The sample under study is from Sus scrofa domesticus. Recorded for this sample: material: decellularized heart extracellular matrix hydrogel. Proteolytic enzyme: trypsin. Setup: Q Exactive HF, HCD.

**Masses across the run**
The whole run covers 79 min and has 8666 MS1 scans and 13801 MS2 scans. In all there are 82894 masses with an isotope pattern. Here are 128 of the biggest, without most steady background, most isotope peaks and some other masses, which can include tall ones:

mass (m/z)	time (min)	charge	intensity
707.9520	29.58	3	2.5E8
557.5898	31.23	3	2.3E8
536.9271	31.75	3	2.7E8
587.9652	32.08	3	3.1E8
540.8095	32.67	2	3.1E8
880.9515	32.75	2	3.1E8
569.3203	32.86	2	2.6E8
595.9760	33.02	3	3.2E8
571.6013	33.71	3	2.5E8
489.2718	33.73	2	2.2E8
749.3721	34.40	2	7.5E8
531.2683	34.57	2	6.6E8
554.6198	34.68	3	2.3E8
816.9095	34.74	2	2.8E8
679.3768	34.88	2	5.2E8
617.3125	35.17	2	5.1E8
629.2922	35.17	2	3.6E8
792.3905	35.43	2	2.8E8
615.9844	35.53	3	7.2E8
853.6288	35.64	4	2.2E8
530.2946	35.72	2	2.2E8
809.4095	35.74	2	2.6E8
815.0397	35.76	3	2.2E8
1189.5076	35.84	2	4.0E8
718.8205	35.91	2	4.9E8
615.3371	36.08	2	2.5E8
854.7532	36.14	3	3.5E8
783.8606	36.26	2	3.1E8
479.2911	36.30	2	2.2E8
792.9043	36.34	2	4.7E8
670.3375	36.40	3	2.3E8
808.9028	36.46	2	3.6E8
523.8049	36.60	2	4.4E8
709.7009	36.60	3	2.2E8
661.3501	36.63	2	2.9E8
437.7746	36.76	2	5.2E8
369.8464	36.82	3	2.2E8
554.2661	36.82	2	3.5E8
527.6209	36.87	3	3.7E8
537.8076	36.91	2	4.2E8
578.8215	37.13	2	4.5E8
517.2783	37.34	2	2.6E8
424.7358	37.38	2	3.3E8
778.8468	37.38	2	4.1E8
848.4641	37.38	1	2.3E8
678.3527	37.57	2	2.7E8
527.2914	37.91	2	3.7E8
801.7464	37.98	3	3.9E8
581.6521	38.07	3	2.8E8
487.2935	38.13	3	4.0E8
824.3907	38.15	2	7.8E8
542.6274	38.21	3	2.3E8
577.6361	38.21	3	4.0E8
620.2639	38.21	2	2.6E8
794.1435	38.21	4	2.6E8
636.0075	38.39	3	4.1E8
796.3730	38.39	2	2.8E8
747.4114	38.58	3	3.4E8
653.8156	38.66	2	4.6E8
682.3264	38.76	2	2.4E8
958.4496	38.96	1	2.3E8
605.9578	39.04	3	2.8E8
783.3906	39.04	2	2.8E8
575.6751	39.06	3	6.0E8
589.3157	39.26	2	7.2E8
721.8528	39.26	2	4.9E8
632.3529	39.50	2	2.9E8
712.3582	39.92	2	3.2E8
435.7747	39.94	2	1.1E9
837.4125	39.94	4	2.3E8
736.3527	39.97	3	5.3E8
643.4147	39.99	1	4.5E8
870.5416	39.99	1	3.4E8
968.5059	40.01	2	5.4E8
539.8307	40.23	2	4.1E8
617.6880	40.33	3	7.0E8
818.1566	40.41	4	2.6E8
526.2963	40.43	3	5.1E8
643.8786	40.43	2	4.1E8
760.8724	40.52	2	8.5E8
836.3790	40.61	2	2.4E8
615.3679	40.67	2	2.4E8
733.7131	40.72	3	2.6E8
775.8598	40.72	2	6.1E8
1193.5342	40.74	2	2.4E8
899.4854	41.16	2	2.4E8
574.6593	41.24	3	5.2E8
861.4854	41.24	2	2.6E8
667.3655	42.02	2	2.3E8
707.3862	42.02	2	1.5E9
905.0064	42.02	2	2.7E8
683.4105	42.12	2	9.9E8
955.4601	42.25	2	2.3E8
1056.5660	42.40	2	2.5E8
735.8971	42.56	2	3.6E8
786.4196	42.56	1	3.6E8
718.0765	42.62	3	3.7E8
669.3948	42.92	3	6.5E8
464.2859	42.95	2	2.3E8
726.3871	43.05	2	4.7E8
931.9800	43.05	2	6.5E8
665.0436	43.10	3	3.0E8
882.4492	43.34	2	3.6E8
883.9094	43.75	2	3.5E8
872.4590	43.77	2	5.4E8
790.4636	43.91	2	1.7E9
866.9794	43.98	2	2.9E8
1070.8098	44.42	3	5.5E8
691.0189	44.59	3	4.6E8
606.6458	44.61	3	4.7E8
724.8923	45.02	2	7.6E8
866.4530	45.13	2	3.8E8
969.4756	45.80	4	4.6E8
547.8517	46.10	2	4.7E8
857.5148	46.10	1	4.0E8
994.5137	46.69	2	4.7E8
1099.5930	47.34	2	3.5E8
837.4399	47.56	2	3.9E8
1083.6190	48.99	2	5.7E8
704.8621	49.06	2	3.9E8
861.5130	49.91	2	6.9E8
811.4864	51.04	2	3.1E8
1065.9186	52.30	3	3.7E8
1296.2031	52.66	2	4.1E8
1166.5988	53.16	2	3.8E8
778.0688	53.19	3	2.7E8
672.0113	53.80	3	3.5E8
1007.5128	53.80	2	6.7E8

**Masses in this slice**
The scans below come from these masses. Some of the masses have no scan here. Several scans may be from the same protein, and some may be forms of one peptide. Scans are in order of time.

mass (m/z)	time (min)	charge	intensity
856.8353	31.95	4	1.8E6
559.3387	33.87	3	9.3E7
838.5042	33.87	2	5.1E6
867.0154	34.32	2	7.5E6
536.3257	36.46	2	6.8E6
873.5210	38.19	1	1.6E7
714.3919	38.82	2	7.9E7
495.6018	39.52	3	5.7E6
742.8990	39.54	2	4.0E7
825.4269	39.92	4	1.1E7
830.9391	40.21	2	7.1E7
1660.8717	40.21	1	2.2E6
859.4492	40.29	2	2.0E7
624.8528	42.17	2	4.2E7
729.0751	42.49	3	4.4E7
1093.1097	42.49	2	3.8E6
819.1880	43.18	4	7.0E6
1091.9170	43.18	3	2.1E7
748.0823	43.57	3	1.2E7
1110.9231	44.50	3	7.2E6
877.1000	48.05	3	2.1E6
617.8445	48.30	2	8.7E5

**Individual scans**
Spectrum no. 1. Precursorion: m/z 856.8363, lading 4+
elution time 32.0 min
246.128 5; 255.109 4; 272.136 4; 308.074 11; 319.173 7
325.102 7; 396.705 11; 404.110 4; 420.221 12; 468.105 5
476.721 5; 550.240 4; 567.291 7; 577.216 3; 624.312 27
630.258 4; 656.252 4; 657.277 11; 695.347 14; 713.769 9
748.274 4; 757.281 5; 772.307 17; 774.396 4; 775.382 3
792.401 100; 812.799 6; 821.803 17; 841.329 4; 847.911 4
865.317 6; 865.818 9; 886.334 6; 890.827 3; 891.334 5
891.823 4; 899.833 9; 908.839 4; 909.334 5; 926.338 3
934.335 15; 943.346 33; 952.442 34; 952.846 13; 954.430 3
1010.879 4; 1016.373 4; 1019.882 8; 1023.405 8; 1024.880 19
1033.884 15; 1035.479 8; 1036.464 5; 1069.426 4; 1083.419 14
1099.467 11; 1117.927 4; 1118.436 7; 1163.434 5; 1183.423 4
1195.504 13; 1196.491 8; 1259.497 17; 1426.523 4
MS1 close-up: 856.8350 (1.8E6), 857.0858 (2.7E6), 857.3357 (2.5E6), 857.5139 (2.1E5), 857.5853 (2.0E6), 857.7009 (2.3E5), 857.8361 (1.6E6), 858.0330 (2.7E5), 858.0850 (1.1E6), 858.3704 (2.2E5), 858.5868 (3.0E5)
Peak assignments: y3 = 319.173; y4 = 420.221; y5 = 567.291; y6 = 624.312; y7 = 695.347; y8 = 792.401; y8++ = 396.705; y9++ = 476.721; y10 = 1099.467; y10++ = 550.240; y11 = 1259.497; y11++ = 630.258; b2 = 272.136; b5 = 657.277; b6 = 772.307; b9 = 1023.405; b11++ = 656.252; b12 = 1426.523; b12++ = 713.769; b13++ = 757.281; b14++ = 821.803; b15++ = 865.317; b15+++ = 577.216; b16++ = 908.839; b18++ = 1033.884; b19++ = 1083.419; b20++ = 1163.434; b24+++ = 934.335; y8-H2O = 774.396; y8-NH3 = 775.382; y11-CH4SO = 1195.504; b2-NH3 = 255.109; b13-H2O++ = 748.274; b14-H2O++ = 812.799; b16-H2O++ = 899.833; b17-H2O++ = 943.346; b18-H2O++ = 1024.880; internal C(+57.02)M(+15.99) = 308.074; internal C(+57.02)M(+15.99)C(+57.02) = 468.105; b15++ isotope = 865.818; b16++ isotope = 909.334
Candidate sequences:
1. DRPC(+57.02)QN(+0.98)GGHC(+57.02)QDSESSSYVC(+57.02)M(+15.99)C(+57.02)PAGFTGSR, very high
Source protein: Basement membrane-specific heparan sulfate proteoglycan core protein (A0A481BCW8)

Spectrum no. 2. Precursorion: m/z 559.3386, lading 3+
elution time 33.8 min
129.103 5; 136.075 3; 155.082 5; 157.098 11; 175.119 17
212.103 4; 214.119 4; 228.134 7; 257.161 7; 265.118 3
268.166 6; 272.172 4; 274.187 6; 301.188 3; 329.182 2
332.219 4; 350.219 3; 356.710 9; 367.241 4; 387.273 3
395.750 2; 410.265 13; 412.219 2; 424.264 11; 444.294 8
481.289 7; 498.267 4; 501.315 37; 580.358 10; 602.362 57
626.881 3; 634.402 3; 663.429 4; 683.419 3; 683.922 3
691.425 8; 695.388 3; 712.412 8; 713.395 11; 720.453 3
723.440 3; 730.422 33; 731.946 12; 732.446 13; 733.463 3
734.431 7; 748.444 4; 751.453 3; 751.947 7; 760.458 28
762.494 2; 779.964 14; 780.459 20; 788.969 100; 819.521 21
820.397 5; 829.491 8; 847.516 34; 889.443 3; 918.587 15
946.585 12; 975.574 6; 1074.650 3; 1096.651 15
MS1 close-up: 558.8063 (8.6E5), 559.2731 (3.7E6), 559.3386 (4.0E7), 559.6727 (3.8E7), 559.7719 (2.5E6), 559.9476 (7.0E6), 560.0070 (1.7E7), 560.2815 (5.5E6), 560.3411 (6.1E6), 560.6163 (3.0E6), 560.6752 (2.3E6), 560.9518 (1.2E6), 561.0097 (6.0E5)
Peak assignments: y1 = 175.119; y2 = 274.187; y3 = 387.273; y4 = 444.294; y5 = 501.315; y6 = 602.362; y7 = 730.422; y8 = 829.491; y11 = 1096.651; y12++ = 626.881; y13++ = 683.419; y14++ = 731.946; y15++ = 760.458; y16++ = 788.969; b2 = 157.098; b3 = 214.119; b6 = 580.358; b8 = 734.431; b9 = 847.516; b9++ = 424.264; b10 = 946.585; b11 = 1074.650; b16++ = 751.453; y2-NH3 = 257.161; y7-H2O = 712.412; y7-NH3 = 713.395; y7-H2O++ = 356.710; y14-NH3++ = 723.440; y15-NH3++ = 751.947; y16-H2O++ = 779.964; y16-NH3++ = 780.459; a2 = 129.103; a9 = 819.521; a10 = 918.587; internal GP = 155.082; internal GGP = 212.103; internal VQ = 228.134; internal GPL = 268.166; internal VQT = 329.182; internal PLRPGI = 634.402; y13++ isotope = 683.922; y14++ isotope = 732.446
Candidate sequences:
1. VGGPLRPGIVQTGGIVR, very high
Source protein: Basement membrane-specific heparan sulfate proteoglycan core protein (A0A481BCW8)

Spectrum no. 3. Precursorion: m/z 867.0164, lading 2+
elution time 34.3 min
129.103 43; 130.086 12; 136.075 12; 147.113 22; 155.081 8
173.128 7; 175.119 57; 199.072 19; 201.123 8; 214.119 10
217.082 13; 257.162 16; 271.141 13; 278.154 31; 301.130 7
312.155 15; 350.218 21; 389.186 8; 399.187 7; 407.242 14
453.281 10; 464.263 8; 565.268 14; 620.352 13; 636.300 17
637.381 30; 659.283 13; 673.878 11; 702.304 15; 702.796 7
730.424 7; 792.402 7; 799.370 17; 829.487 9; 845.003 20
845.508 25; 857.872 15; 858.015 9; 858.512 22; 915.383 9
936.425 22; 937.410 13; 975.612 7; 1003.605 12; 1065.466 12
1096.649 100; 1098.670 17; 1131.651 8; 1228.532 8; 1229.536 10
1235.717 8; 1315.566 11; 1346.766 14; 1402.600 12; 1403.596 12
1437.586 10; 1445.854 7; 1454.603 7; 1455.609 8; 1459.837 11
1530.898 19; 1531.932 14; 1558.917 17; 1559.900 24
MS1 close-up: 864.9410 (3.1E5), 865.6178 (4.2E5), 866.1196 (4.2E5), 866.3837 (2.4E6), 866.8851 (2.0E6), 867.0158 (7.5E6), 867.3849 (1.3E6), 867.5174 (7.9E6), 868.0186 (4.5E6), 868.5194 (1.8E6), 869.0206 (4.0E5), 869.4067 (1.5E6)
Compared with scan 2, this peptide measures about 57.02 Da heavier. The peaks in common include scan 2's y1, y7, y8 and y11. Shifted by that mass: scan 2's b2 to 214.119, b3 to 271.141, b6 to 637.381, b10 to 1003.605, b11 to 1131.651.
Peak assignments: y1 = 175.119; y7 = 730.424; y8 = 829.487; y11 = 1096.649; b2 = 214.119; b3 = 271.141; b6 = 637.381; b10 = 1003.605; b11 = 1131.651; b14 = 1346.766; b14++ = 673.878; b15 = 1459.837; b16 = 1558.917; y2-NH3 = 257.162; y12-NH3 = 1235.717; y14-NH3 = 1445.854; y16-NH3 = 1559.900; b6-NH3 = 620.352; a1 = 129.103; a10 = 975.612; p-H2O++ = 858.015; p-NH3++ = 858.512; internal GP = 155.081
Candidate sequences:
1. (+57.02)-VGGPLRPGIVQTGGIVR, moderate
Source protein: Basement membrane-specific heparan sulfate proteoglycan core protein (A0A481BCW8), if the peptide is right

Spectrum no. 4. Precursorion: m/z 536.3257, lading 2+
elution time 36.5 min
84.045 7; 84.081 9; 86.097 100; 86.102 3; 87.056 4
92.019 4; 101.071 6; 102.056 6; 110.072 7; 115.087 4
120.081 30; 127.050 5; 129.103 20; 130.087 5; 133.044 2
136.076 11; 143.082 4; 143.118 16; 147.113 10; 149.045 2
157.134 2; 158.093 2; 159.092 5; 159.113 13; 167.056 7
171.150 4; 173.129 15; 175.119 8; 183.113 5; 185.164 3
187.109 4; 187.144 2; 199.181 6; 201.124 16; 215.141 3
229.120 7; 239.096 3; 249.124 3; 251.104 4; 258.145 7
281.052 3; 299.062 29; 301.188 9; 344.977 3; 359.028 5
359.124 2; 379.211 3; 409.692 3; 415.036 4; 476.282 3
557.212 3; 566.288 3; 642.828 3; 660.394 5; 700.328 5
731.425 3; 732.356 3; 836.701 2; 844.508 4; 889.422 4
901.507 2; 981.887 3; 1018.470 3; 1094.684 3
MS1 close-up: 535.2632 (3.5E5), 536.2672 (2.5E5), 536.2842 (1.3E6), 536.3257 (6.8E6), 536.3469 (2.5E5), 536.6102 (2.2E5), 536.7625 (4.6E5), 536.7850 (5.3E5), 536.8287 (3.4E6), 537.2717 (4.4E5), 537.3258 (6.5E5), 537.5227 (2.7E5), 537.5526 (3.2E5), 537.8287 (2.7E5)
Peak assignments: none made
Candidate sequences: unassigned

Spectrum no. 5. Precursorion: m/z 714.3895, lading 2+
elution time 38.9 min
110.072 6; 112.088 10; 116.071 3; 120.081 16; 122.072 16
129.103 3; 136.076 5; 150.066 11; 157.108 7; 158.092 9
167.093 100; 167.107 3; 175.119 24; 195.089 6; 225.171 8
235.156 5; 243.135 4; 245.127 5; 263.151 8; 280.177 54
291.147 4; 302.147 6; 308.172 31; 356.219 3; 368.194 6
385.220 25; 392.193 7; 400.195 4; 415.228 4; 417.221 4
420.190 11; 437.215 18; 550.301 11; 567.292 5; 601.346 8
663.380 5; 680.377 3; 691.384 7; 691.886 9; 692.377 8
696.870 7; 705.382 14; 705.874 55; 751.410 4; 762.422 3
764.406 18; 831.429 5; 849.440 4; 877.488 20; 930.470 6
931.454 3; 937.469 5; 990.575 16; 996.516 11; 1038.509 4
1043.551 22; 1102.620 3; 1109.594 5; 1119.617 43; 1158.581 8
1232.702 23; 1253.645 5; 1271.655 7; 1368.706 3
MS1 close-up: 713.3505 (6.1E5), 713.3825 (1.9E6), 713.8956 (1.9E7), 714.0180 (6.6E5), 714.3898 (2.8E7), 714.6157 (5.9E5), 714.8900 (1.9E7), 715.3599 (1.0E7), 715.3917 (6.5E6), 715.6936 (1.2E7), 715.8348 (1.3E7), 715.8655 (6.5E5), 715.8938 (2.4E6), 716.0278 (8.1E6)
Peak assignments: y1 = 175.119; y8 = 930.470; y9 = 1043.551; y10 = 1158.581; y11 = 1271.655; b3 = 385.220; b6 = 762.422; b7 = 849.440; b8 = 996.516; b9 = 1109.594; b11 = 1253.645; y1-H2O = 157.108; y1-NH3 = 158.092; y2-NH3 = 245.127; y3-NH3 = 302.147; y4-NH3 = 415.228; b3-NH3 = 368.194; b7-H2O = 831.429; p-H2O++ = 705.382; p-NH3++ = 705.874; Imm-R-NH3 = 112.088; Imm-F = 120.081; Imm-Y = 136.076
Candidate sequences:
1. RLDLTYSFLGSR, very high
Source protein: Basement membrane-specific heparan sulfate proteoglycan core protein (A0A481BCW8)

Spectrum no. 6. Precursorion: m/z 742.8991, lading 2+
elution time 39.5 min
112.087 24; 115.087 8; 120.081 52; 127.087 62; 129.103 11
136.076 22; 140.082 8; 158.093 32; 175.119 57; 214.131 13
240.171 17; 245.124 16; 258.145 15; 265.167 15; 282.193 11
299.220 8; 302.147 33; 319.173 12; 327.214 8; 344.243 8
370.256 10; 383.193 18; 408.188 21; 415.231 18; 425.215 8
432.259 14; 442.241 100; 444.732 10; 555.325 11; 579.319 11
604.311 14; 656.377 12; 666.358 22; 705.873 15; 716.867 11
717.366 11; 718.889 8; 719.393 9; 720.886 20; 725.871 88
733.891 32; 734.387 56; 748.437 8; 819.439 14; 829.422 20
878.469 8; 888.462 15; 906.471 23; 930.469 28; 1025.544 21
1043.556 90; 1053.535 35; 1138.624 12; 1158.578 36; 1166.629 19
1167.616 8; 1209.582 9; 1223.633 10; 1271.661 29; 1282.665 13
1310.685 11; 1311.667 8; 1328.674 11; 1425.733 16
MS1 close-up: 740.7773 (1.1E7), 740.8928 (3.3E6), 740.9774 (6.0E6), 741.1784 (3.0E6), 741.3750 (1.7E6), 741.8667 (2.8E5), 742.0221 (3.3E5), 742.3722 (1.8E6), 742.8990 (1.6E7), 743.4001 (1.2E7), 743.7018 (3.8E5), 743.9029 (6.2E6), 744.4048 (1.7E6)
Compared with scan 5, this peptide measures about 57.02 Da heavier. The peaks in common include that scan's y1, y8, y9, y10 and y11. Shifted by that mass: that scan's b3 to 442.241, b6 to 819.439, b7 to 906.471, b8 to 1053.535, b9 to 1166.629.
Peak assignments: y1 = 175.119; y3 = 319.173; y4 = 432.259; y5 = 579.319; y6 = 666.358; y7 = 829.422; y8 = 930.469; y9 = 1043.556; y10 = 1158.578; y11 = 1271.661; b1 = 214.131; b2 = 327.214; b3 = 442.241; b4 = 555.325; b5 = 656.377; b6 = 819.439; b7 = 906.471; b8 = 1053.535; b9 = 1166.629; b10 = 1223.633; b11 = 1310.685; y1-NH3 = 158.093; y2-NH3 = 245.124; y3-NH3 = 302.147; y4-NH3 = 415.231; y9-H2O = 1025.544; b3-NH3 = 425.215; b7-H2O = 888.462; b7-H2O++ = 444.732; a2 = 299.220; a7 = 878.469; a9 = 1138.624; p-H2O++ = 733.891; p-NH3++ = 734.387; internal LGS = 258.145; Imm-R-NH3 = 112.087; Imm-F = 120.081; Imm-Y = 136.076
Candidate sequences:
1. (+57.02)-RLDLTYSFLGSR, high
Source protein: Basement membrane-specific heparan sulfate proteoglycan core protein (A0A481BCW8)

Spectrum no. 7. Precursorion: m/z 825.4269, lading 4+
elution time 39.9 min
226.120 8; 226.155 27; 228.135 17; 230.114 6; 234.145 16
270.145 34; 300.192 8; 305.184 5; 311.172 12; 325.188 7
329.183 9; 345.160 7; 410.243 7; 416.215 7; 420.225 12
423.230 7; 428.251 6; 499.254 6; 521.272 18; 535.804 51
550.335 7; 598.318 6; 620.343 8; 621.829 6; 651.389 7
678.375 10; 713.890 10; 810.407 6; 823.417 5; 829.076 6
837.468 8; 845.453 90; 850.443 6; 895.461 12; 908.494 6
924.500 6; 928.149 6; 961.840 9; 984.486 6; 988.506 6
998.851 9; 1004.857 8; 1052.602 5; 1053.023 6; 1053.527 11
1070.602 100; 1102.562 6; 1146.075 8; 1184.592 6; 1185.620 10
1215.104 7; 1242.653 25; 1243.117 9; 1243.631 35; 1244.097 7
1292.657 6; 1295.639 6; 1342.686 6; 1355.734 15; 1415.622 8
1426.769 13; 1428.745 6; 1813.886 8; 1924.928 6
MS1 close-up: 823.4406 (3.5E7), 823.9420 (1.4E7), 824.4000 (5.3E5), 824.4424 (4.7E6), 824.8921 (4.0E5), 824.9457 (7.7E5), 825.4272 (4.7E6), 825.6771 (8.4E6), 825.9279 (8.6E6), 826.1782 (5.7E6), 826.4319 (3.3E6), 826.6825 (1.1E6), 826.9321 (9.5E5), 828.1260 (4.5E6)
Peak assignments: y2 = 234.145; y3 = 420.225; y4 = 521.272; y5 = 620.343; y7 = 845.453; y7++ = 423.230; y8+++ = 325.188; y9 = 1070.602; y9++ = 535.804; y10 = 1185.620; y11 = 1242.653; y11++ = 621.829; y12 = 1355.734; y12++ = 678.375; y13 = 1426.769; y13++ = 713.890; y15++ = 850.443; y17++ = 988.506; y18++ = 1053.023; y19++ = 1102.562; y20++ = 1146.075; y22++ = 1243.117; y22+++ = 829.076; y23++ = 1292.657; y25+++ = 928.149; y26+++ = 961.840; b4 = 416.215; b3-H2O = 270.145; b5-H2O = 499.254; b6-H2O = 598.318; internal PQ = 226.120; internal PK = 226.155; internal VQ = 228.135; internal QT = 230.114; internal TVV = 300.192; internal VQT-H2O = 311.172; internal VQT = 329.183; internal C(+57.02)LA = 345.160; internal VQTV = 428.251; internal PKPQV = 550.335; internal PKPQVT = 651.389; y18++ isotope = 1053.527
Candidate sequences:
1. TSVQTVVVGHSVEFEC(+57.02)LALGDPKPQVTWSK, very high
Source protein: Basement membrane-specific heparan sulfate proteoglycan core protein (A0A481BCW8)

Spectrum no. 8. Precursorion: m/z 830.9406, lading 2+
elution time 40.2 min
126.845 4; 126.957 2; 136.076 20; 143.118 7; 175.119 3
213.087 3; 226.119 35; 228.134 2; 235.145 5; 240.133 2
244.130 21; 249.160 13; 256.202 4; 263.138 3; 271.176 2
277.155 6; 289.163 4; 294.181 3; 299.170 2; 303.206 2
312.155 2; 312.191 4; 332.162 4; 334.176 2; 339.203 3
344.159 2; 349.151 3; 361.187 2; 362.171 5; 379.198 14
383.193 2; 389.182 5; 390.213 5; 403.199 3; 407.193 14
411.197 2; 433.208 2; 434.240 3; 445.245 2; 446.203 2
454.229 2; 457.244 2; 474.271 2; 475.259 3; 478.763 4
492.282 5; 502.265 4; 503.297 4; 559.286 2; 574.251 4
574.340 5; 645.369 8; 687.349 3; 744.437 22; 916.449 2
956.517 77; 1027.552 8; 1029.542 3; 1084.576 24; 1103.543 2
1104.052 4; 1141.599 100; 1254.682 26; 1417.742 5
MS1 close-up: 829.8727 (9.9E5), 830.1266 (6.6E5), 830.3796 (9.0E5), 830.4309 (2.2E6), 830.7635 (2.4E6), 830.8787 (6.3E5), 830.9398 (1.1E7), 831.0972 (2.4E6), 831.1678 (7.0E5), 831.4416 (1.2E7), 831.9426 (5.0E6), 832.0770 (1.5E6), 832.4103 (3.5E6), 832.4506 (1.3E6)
Peak assignments: y1 = 175.119; y3 = 289.163; y4 = 390.213; y5 = 503.297; y7 = 645.369; y8 = 744.437; y10 = 956.517; y10++ = 478.763; y11 = 1027.552; y12 = 1084.576; y13 = 1141.599; y14 = 1254.682; y15 = 1417.742; b3 = 244.130; b4 = 407.193; b3-H2O = 226.119; b4-H2O = 389.182; b5-H2O = 502.265; b6-H2O = 559.286; b8-H2O = 687.349; a4 = 379.198; internal PD = 213.087; internal IGG = 228.134; internal VY-CO = 235.145; internal YI-CO = 249.160; internal VY = 263.138; internal YI = 277.155; internal IGGA = 299.170; internal PDV = 312.155; internal YIG = 334.176; internal APDV = 383.193; internal PDVAA = 454.229; Imm-Y = 136.076
Candidate sequences:
1. GSVYIGGAPDVAALTGGR, very high
Source protein: Basement membrane-specific heparan sulfate proteoglycan core protein (A0A481BCW8)

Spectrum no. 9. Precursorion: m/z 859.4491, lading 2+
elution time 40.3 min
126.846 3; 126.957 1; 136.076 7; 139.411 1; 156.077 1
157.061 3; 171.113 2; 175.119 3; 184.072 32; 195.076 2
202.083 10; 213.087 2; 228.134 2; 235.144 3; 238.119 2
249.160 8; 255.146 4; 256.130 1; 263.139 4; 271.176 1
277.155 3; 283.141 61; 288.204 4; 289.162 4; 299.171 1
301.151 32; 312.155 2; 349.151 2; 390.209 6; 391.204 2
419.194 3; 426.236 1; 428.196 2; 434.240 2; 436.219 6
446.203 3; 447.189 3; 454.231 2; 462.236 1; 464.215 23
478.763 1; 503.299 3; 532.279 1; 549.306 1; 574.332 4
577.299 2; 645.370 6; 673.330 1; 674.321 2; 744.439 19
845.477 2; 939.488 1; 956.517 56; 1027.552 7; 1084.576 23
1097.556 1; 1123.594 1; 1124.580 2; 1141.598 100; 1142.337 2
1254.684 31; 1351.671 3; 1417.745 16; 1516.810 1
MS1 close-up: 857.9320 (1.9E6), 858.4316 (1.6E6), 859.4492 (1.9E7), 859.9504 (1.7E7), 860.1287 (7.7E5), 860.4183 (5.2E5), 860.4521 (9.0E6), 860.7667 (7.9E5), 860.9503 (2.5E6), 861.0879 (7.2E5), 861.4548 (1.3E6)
Relative to scan 8, this peptide measures about 57.02 Da heavier. The peaks in common include that scan's y8, y10, y10++, y11, y12, y13, y14 and y15. Shifted by that mass: scan 8's b3 to 301.151, b4 to 464.215.
Peak assignments: y1 = 175.119; y3 = 289.162; y4 = 390.209; y5 = 503.299; y6 = 574.332; y7 = 645.370; y8 = 744.439; y10 = 956.517; y10++ = 478.763; y11 = 1027.552; y12 = 1084.576; y13 = 1141.598; y14 = 1254.684; y15 = 1417.745; y16 = 1516.810; b2 = 202.083; b3 = 301.151; b4 = 464.215; b5 = 577.299; y10-NH3 = 939.488; y13-H2O = 1123.594; y13-NH3 = 1124.580; b2-H2O = 184.072; b3-H2O = 283.141; b4-H2O = 446.203; b7-H2O = 673.330; a4 = 436.219; a5 = 549.306; internal IG = 171.113; internal PD = 213.087; internal IGG = 228.134; internal VY-CO = 235.144; internal YI-CO = 249.160; internal VY = 263.139; internal YI = 277.155; internal IGGA = 299.171; internal PDV = 312.155; internal PDVAA = 454.231; Imm-Y = 136.076
Candidate sequences:
1. (+57.02)-GSVYIGGAPDVAALTGGR, low
Source protein: Basement membrane-specific heparan sulfate proteoglycan core protein (A0A481BCW8), if the peptide is right

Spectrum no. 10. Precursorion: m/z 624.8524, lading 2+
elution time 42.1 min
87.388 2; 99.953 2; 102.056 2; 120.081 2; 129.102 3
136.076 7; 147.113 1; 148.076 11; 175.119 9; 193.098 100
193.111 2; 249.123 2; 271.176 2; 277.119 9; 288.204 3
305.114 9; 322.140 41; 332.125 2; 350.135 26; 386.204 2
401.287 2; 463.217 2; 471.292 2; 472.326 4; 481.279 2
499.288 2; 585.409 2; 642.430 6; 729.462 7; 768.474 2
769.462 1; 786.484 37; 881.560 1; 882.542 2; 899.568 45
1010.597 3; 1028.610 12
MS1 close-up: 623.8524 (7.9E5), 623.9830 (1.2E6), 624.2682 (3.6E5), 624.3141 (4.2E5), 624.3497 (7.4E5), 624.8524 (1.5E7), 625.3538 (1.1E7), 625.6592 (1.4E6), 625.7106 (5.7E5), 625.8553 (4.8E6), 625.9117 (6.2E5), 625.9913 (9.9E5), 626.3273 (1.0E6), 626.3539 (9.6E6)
Peak assignments: y1 = 175.119; y2 = 288.204; y3 = 401.287; y4 = 472.326; y5 = 585.409; y6 = 642.430; y7 = 729.462; y8 = 786.484; y9 = 899.568; y10 = 1028.610; b2 = 350.135; b3 = 463.217; y2-NH3 = 271.176; y8-H2O = 768.474; y8-NH3 = 769.462; y9-H2O = 881.560; y9-NH3 = 882.542; y10-H2O = 1010.597; b2-H2O = 332.125; a1 = 193.098; a2 = 322.140; Imm-E = 102.056; Imm-Y = 136.076
Candidate sequences:
1. (+57.02)-YELGSGLAILR, moderate
Source protein: Basement membrane-specific heparan sulfate proteoglycan core protein (A0A481BCW8), if the peptide is right

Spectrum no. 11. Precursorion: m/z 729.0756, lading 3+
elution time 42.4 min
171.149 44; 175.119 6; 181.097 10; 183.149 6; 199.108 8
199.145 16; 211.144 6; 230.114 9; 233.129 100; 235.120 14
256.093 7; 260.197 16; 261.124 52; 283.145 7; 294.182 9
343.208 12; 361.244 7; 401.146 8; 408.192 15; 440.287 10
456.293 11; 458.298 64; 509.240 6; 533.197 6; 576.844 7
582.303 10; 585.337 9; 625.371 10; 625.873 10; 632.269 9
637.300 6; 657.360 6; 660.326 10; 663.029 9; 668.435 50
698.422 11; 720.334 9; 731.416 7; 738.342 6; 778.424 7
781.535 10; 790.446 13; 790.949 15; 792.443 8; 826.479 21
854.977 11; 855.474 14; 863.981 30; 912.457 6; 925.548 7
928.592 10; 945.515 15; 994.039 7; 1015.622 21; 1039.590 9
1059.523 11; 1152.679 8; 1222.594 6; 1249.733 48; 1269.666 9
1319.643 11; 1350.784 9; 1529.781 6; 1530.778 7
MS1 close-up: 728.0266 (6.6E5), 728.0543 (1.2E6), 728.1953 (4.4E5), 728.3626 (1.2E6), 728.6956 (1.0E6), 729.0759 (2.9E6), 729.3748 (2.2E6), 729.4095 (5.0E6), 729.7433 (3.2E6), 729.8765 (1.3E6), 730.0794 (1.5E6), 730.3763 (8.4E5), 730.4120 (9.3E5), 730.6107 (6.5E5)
Peak assignments: y2 = 260.197; y3 = 361.244; y4 = 458.298; y6 = 668.435; y8 = 928.592; y9 = 1015.622; y10 = 1152.679; y10++ = 576.844; y11 = 1249.733; y11++ = 625.371; y12 = 1350.784; y14++ = 790.446; y15++ = 863.981; y16++ = 945.515; y17++ = 994.039; y17+++ = 663.029; b2 = 199.145; y4-H2O = 440.287; y13-NH3++ = 731.416; y15-H2O++ = 854.977; y15-NH3++ = 855.474; a2 = 171.149; internal TP-H2O = 181.097; internal LP-CO = 183.149; internal TP = 199.108; internal LP = 211.144; internal TQ = 230.114; internal PY-CO = 233.129; internal PH = 235.120; internal PY = 261.124; internal PYF = 408.192; internal PYFT = 509.240; internal PHSFL = 582.303; internal PYFTQ = 637.300; internal PYFTQT = 738.342; y11++ isotope = 625.873; y14++ isotope = 790.949
Candidate sequences:
1. VVPYFTQTPHSFLPLPTIK, very high
Source protein: Basement membrane-specific heparan sulfate proteoglycan core protein (A0A481BCW8)

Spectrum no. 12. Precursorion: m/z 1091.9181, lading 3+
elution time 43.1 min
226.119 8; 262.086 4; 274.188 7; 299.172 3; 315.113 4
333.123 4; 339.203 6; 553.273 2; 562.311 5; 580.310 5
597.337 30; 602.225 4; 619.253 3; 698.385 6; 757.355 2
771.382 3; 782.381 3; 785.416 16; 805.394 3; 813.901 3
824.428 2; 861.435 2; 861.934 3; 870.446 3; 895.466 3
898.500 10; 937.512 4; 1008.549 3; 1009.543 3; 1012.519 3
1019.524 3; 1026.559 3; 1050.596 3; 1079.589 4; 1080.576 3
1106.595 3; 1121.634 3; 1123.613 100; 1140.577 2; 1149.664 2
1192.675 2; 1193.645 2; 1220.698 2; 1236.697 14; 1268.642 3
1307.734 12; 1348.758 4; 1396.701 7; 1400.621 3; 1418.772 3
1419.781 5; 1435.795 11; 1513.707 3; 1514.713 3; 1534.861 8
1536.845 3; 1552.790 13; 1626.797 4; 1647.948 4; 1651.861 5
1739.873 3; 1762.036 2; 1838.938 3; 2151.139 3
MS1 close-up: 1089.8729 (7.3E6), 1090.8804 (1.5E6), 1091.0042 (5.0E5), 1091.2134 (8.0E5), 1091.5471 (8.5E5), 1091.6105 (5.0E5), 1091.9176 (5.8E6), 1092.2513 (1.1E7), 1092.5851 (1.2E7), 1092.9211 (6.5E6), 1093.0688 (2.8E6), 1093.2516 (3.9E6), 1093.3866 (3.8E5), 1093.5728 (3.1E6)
Peak assignments: y2 = 274.188; y5 = 597.337; y5++ = 299.172; y6 = 698.385; y7 = 785.416; y8 = 898.500; y9 = 1026.559; y10 = 1123.613; y10++ = 562.311; y11 = 1236.697; y12 = 1307.734; y13 = 1435.795; y14 = 1534.861; y15 = 1647.948; b2 = 262.086; b3 = 333.123; b6 = 619.253; b14 = 1400.621; b15 = 1513.707; b15++ = 757.355; b16 = 1626.797; b16++ = 813.901; b17 = 1739.873; b17++ = 870.446; b18 = 1838.938; b20++ = 1019.524; b21 = 2151.139; y5-NH3 = 580.310; y9-H2O = 1008.549; y10-NH3 = 1106.595; y13-NH3 = 1418.772; b3-H2O = 315.113; b6-NH3 = 602.225; b16-NH3++ = 805.394; b17-H2O++ = 861.435; b17-NH3++ = 861.934; internal PQ = 226.119; internal LPQ = 339.203; b15 isotope = 1514.713
Candidate sequences:
1. C(+57.02)TATNAAGTTQSHVLLLVQALPQISTPPEVR, very high
Source protein: Basement membrane-specific heparan sulfate proteoglycan core protein (A0A481BCW8)

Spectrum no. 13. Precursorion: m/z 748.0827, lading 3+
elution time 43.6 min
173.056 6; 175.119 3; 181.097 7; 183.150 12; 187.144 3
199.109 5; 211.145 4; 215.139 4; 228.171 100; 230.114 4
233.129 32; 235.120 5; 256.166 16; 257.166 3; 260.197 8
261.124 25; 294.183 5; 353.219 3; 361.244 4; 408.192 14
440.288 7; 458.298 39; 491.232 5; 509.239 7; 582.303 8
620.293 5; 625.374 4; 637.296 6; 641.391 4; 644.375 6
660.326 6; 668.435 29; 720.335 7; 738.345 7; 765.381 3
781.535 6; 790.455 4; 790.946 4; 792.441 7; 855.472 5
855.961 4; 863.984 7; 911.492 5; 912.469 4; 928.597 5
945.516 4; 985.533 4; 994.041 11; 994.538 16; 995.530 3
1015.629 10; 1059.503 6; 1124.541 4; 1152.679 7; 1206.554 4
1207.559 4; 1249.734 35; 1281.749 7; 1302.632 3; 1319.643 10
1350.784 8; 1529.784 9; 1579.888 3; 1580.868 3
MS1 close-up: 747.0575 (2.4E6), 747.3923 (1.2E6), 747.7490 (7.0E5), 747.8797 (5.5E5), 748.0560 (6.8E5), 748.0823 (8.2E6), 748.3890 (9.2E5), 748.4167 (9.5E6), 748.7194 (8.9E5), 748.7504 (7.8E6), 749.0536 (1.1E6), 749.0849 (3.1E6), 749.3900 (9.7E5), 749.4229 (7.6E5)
Against scan 11, this peptide measures about 57.02 Da heavier. The peaks in common include scan 11's y10, y11, y11++, y12, y14++, y15++, y16++ and y17++. Moved by the same mass: scan 11's b2 to 256.166.
Peak assignments: y2 = 260.197; y3 = 361.244; y4 = 458.298; y6 = 668.435; y8 = 928.597; y9 = 1015.629; y10 = 1152.679; y11 = 1249.734; y11++ = 625.374; y12 = 1350.784; y14 = 1579.888; y14++ = 790.455; y15++ = 863.984; y16++ = 945.516; y17++ = 994.041; b2 = 256.166; b3 = 353.219; y4-H2O = 440.288; y15-NH3++ = 855.472; y17-NH3++ = 985.533; a2 = 228.171; internal TP-H2O = 181.097; internal LP-CO = 183.150; internal TI-CO = 187.144; internal TP = 199.109; internal LP = 211.145; internal TI = 215.139; internal TQ = 230.114; internal PY-CO = 233.129; internal PH = 235.120; internal PY = 261.124; internal PYF = 408.192; internal PYFT = 509.239; internal PHSFL = 582.303; internal PYFTQ = 637.296; internal PYFTQT = 738.345; y17++ isotope = 994.538
Candidate sequences:
1. (+57.02)-VVPYFTQTPHSFLPLPTIK, moderate
Source protein: Basement membrane-specific heparan sulfate proteoglycan core protein (A0A481BCW8), if the peptide is right

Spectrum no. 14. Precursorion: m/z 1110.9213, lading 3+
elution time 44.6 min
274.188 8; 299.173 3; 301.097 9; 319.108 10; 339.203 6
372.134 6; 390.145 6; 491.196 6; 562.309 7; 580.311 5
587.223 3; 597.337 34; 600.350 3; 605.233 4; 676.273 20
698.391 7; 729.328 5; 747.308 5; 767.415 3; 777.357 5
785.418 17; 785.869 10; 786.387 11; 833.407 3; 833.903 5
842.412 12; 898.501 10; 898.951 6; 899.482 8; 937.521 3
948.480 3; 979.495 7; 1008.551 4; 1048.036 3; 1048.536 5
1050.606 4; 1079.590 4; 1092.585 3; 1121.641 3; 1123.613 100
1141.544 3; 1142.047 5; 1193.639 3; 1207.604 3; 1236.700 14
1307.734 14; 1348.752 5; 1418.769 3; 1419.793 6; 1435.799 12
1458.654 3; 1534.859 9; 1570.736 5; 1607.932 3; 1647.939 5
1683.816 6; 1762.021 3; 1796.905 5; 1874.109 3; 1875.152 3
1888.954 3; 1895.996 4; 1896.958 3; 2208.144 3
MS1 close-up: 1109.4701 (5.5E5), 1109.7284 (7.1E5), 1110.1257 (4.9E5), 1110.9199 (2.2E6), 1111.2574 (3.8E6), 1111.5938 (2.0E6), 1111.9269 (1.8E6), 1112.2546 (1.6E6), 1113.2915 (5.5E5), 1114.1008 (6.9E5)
Against scan 12, the neutral mass is about 57.01 Da heavier. The peaks in common include that scan's y8, y10, y10++, y11, y12, y13, y14 and y15. Shifted by that mass, divided by the ion's charge: scan 12's b6 to 676.273, b15 to 1570.736, b15++ to 785.869, b16 to 1683.816, b16++ to 842.412.
Peak assignments: y2 = 274.188; y5 = 597.337; y5++ = 299.173; y6 = 698.391; y7 = 785.418; y8 = 898.501; y10 = 1123.613; y10++ = 562.309; y11 = 1236.700; y12 = 1307.734; y13 = 1435.799; y14 = 1534.859; y15 = 1647.939; y17 = 1874.109; b2 = 319.108; b3 = 390.145; b4 = 491.196; b5 = 605.233; b6 = 676.273; b7 = 747.308; b14++ = 729.328; b15 = 1570.736; b15++ = 785.869; b16 = 1683.816; b16++ = 842.412; b17 = 1796.905; b17++ = 898.951; b18++ = 948.480; b20++ = 1048.036; b21 = 2208.144; y5-NH3 = 580.311; y7-H2O = 767.415; y9-H2O = 1008.551; y13-NH3 = 1418.769; b2-H2O = 301.097; b3-H2O = 372.134; b5-H2O = 587.223; b15-NH3++ = 777.357; b16-H2O++ = 833.407; b16-NH3++ = 833.903; internal LPQ = 339.203; b20++ isotope = 1048.536
Candidate sequences:
1. (+57.02)-C(+57.02)TATNAAGTTQSHVLLLVQALPQISTPPEVR, moderate
Source protein: Basement membrane-specific heparan sulfate proteoglycan core protein (A0A481BCW8), if the peptide is right

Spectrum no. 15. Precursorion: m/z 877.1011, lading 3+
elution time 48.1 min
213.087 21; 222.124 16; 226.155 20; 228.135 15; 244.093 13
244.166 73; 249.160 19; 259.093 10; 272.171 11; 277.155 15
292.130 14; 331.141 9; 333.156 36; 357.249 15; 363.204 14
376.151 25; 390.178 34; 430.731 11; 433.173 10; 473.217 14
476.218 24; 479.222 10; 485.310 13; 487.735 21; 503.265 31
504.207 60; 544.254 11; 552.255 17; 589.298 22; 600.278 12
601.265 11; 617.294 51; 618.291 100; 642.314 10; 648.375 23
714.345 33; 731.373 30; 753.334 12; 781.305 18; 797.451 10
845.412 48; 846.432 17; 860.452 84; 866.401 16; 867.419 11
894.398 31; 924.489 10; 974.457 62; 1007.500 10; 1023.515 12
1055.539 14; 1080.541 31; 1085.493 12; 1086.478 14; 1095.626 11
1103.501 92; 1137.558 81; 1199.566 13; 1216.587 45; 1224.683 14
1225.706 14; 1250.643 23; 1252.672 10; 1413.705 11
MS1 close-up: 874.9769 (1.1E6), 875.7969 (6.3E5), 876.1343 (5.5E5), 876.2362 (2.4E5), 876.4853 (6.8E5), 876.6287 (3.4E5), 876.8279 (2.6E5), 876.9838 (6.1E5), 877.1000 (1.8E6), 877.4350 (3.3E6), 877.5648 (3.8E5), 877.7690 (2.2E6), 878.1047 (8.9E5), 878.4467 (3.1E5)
Peak assignments: y2 = 244.166; y3 = 357.249; y5 = 485.310; y6 = 648.375; y8 = 860.452; y8++ = 430.731; y9 = 1023.515; y10 = 1080.541; y11 = 1137.558; y12 = 1250.643; y13 = 1413.705; b2 = 333.156; b3 = 390.178; b4 = 503.265; b5 = 618.291; b6 = 731.373; b7 = 845.412; b8 = 974.457; b9 = 1103.501; b10 = 1216.587; y2-H2O = 226.155; b5-H2O = 600.278; b5-NH3 = 601.265; b6-NH3 = 714.345; b9-H2O = 1085.493; b9-NH3 = 1086.478; b10-NH3 = 1199.566; internal PD = 213.087; internal LN = 228.135; internal NE = 244.093; internal LY-CO = 249.160; internal EE = 259.093; internal LY = 277.155; internal YGA = 292.130; internal YPD = 376.151; internal GYPD = 433.173; internal PDYGA = 504.207; internal PDYGAI = 617.294
Candidate sequences:
1. (+57.02)-FQGLDLNEELYLGGYPDYGAIPK, low
Source protein: Basement membrane-specific heparan sulfate proteoglycan core protein (A0A481BCW8), if the peptide is right

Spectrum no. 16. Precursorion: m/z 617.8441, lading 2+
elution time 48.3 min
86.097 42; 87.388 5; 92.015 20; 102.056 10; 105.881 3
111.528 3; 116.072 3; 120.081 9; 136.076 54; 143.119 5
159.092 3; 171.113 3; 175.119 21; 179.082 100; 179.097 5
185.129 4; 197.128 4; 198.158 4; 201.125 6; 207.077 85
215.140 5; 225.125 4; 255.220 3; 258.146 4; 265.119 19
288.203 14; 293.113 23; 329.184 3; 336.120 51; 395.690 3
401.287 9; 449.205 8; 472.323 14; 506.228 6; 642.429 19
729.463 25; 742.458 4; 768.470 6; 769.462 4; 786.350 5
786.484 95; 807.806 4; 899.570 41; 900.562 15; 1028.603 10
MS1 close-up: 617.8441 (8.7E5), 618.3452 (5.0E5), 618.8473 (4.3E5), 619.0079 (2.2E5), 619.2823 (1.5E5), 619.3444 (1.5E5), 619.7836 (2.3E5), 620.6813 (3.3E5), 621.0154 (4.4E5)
Peak assignments: y1 = 175.119; y2 = 288.203; y3 = 401.287; y4 = 472.323; y6 = 642.429; y7 = 729.463; y8 = 786.484; y9 = 899.570; y10 = 1028.603; b1 = 207.077; b2 = 336.120; b3 = 449.205; b4 = 506.228; y8-H2O = 768.470; y8-NH3 = 769.462; a1 = 179.082; internal LG-CO = 143.119; internal LG = 171.113; internal LA = 185.129; internal LGS = 258.146; internal SGLA = 329.184; Imm-L/I = 86.097; Imm-E = 102.056; Imm-Y = 136.076
Candidate sequences:
1. (+43.01)-YELGSGLAILR, high
Source protein: Basement membrane-specific heparan sulfate proteoglycan core protein (A0A481BCW8)

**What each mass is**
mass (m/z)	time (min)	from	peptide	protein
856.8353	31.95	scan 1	DRPC(+57.02)QN(+0.98)GGHC(+57.02)QDSESSSYVC(+57.02)M(+15.99)C(+57.02)PAGFTGSR	Basement membrane-specific heparan sulfate proteoglycan core protein (A0A481BCW8)
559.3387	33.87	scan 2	VGGPLRPGIVQTGGIVR	Basement membrane-specific heparan sulfate proteoglycan core protein (A0A481BCW8)
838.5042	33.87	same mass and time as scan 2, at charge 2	VGGPLRPGIVQTGGIVR	Basement membrane-specific heparan sulfate proteoglycan core protein (A0A481BCW8)
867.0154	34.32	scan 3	(+57.02)-VGGPLRPGIVQTGGIVR (uncertain)	Basement membrane-specific heparan sulfate proteoglycan core protein (A0A481BCW8), if the peptide is right
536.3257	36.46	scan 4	no label	-
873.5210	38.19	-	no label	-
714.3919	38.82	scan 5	RLDLTYSFLGSR	Basement membrane-specific heparan sulfate proteoglycan core protein (A0A481BCW8)
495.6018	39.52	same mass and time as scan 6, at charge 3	(+57.02)-RLDLTYSFLGSR	Basement membrane-specific heparan sulfate proteoglycan core protein (A0A481BCW8)
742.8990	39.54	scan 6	(+57.02)-RLDLTYSFLGSR	Basement membrane-specific heparan sulfate proteoglycan core protein (A0A481BCW8)
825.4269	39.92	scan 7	TSVQTVVVGHSVEFEC(+57.02)LALGDPKPQVTWSK	Basement membrane-specific heparan sulfate proteoglycan core protein (A0A481BCW8)
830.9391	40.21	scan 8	GSVYIGGAPDVAALTGGR	Basement membrane-specific heparan sulfate proteoglycan core protein (A0A481BCW8)
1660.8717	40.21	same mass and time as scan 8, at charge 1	GSVYIGGAPDVAALTGGR	Basement membrane-specific heparan sulfate proteoglycan core protein (A0A481BCW8)
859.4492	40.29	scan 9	(+57.02)-GSVYIGGAPDVAALTGGR (uncertain)	Basement membrane-specific heparan sulfate proteoglycan core protein (A0A481BCW8), if the peptide is right
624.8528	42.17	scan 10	(+57.02)-YELGSGLAILR (uncertain)	Basement membrane-specific heparan sulfate proteoglycan core protein (A0A481BCW8), if the peptide is right
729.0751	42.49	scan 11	VVPYFTQTPHSFLPLPTIK	Basement membrane-specific heparan sulfate proteoglycan core protein (A0A481BCW8)
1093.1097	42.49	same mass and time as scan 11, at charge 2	VVPYFTQTPHSFLPLPTIK	Basement membrane-specific heparan sulfate proteoglycan core protein (A0A481BCW8)
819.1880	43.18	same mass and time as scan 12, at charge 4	C(+57.02)TATNAAGTTQSHVLLLVQALPQISTPPEVR	Basement membrane-specific heparan sulfate proteoglycan core protein (A0A481BCW8)
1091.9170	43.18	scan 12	C(+57.02)TATNAAGTTQSHVLLLVQALPQISTPPEVR	Basement membrane-specific heparan sulfate proteoglycan core protein (A0A481BCW8)
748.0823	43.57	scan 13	(+57.02)-VVPYFTQTPHSFLPLPTIK (uncertain)	Basement membrane-specific heparan sulfate proteoglycan core protein (A0A481BCW8), if the peptide is right
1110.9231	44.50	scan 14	(+57.02)-C(+57.02)TATNAAGTTQSHVLLLVQALPQISTPPEVR (uncertain)	Basement membrane-specific heparan sulfate proteoglycan core protein (A0A481BCW8), if the peptide is right
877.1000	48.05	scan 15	(+57.02)-FQGLDLNEELYLGGYPDYGAIPK (uncertain)	Basement membrane-specific heparan sulfate proteoglycan core protein (A0A481BCW8), if the peptide is right
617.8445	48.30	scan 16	(+43.01)-YELGSGLAILR	Basement membrane-specific heparan sulfate proteoglycan core protein (A0A481BCW8)

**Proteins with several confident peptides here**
- Scans 1, 2, 5, 6, 7, 8, 11, 12 and 16: 8 peptides of Basement membrane-specific heparan sulfate proteoglycan core protein (A0A481BCW8). These scans cover residues 3507-3553, 3567-3597, 3674-3692, 3862-3891, 4005-4015, 4098-4109 and 4342-4359 of its 4403 residues. Scans 3, 9, 10, 13, 14 and 15 may belong here too.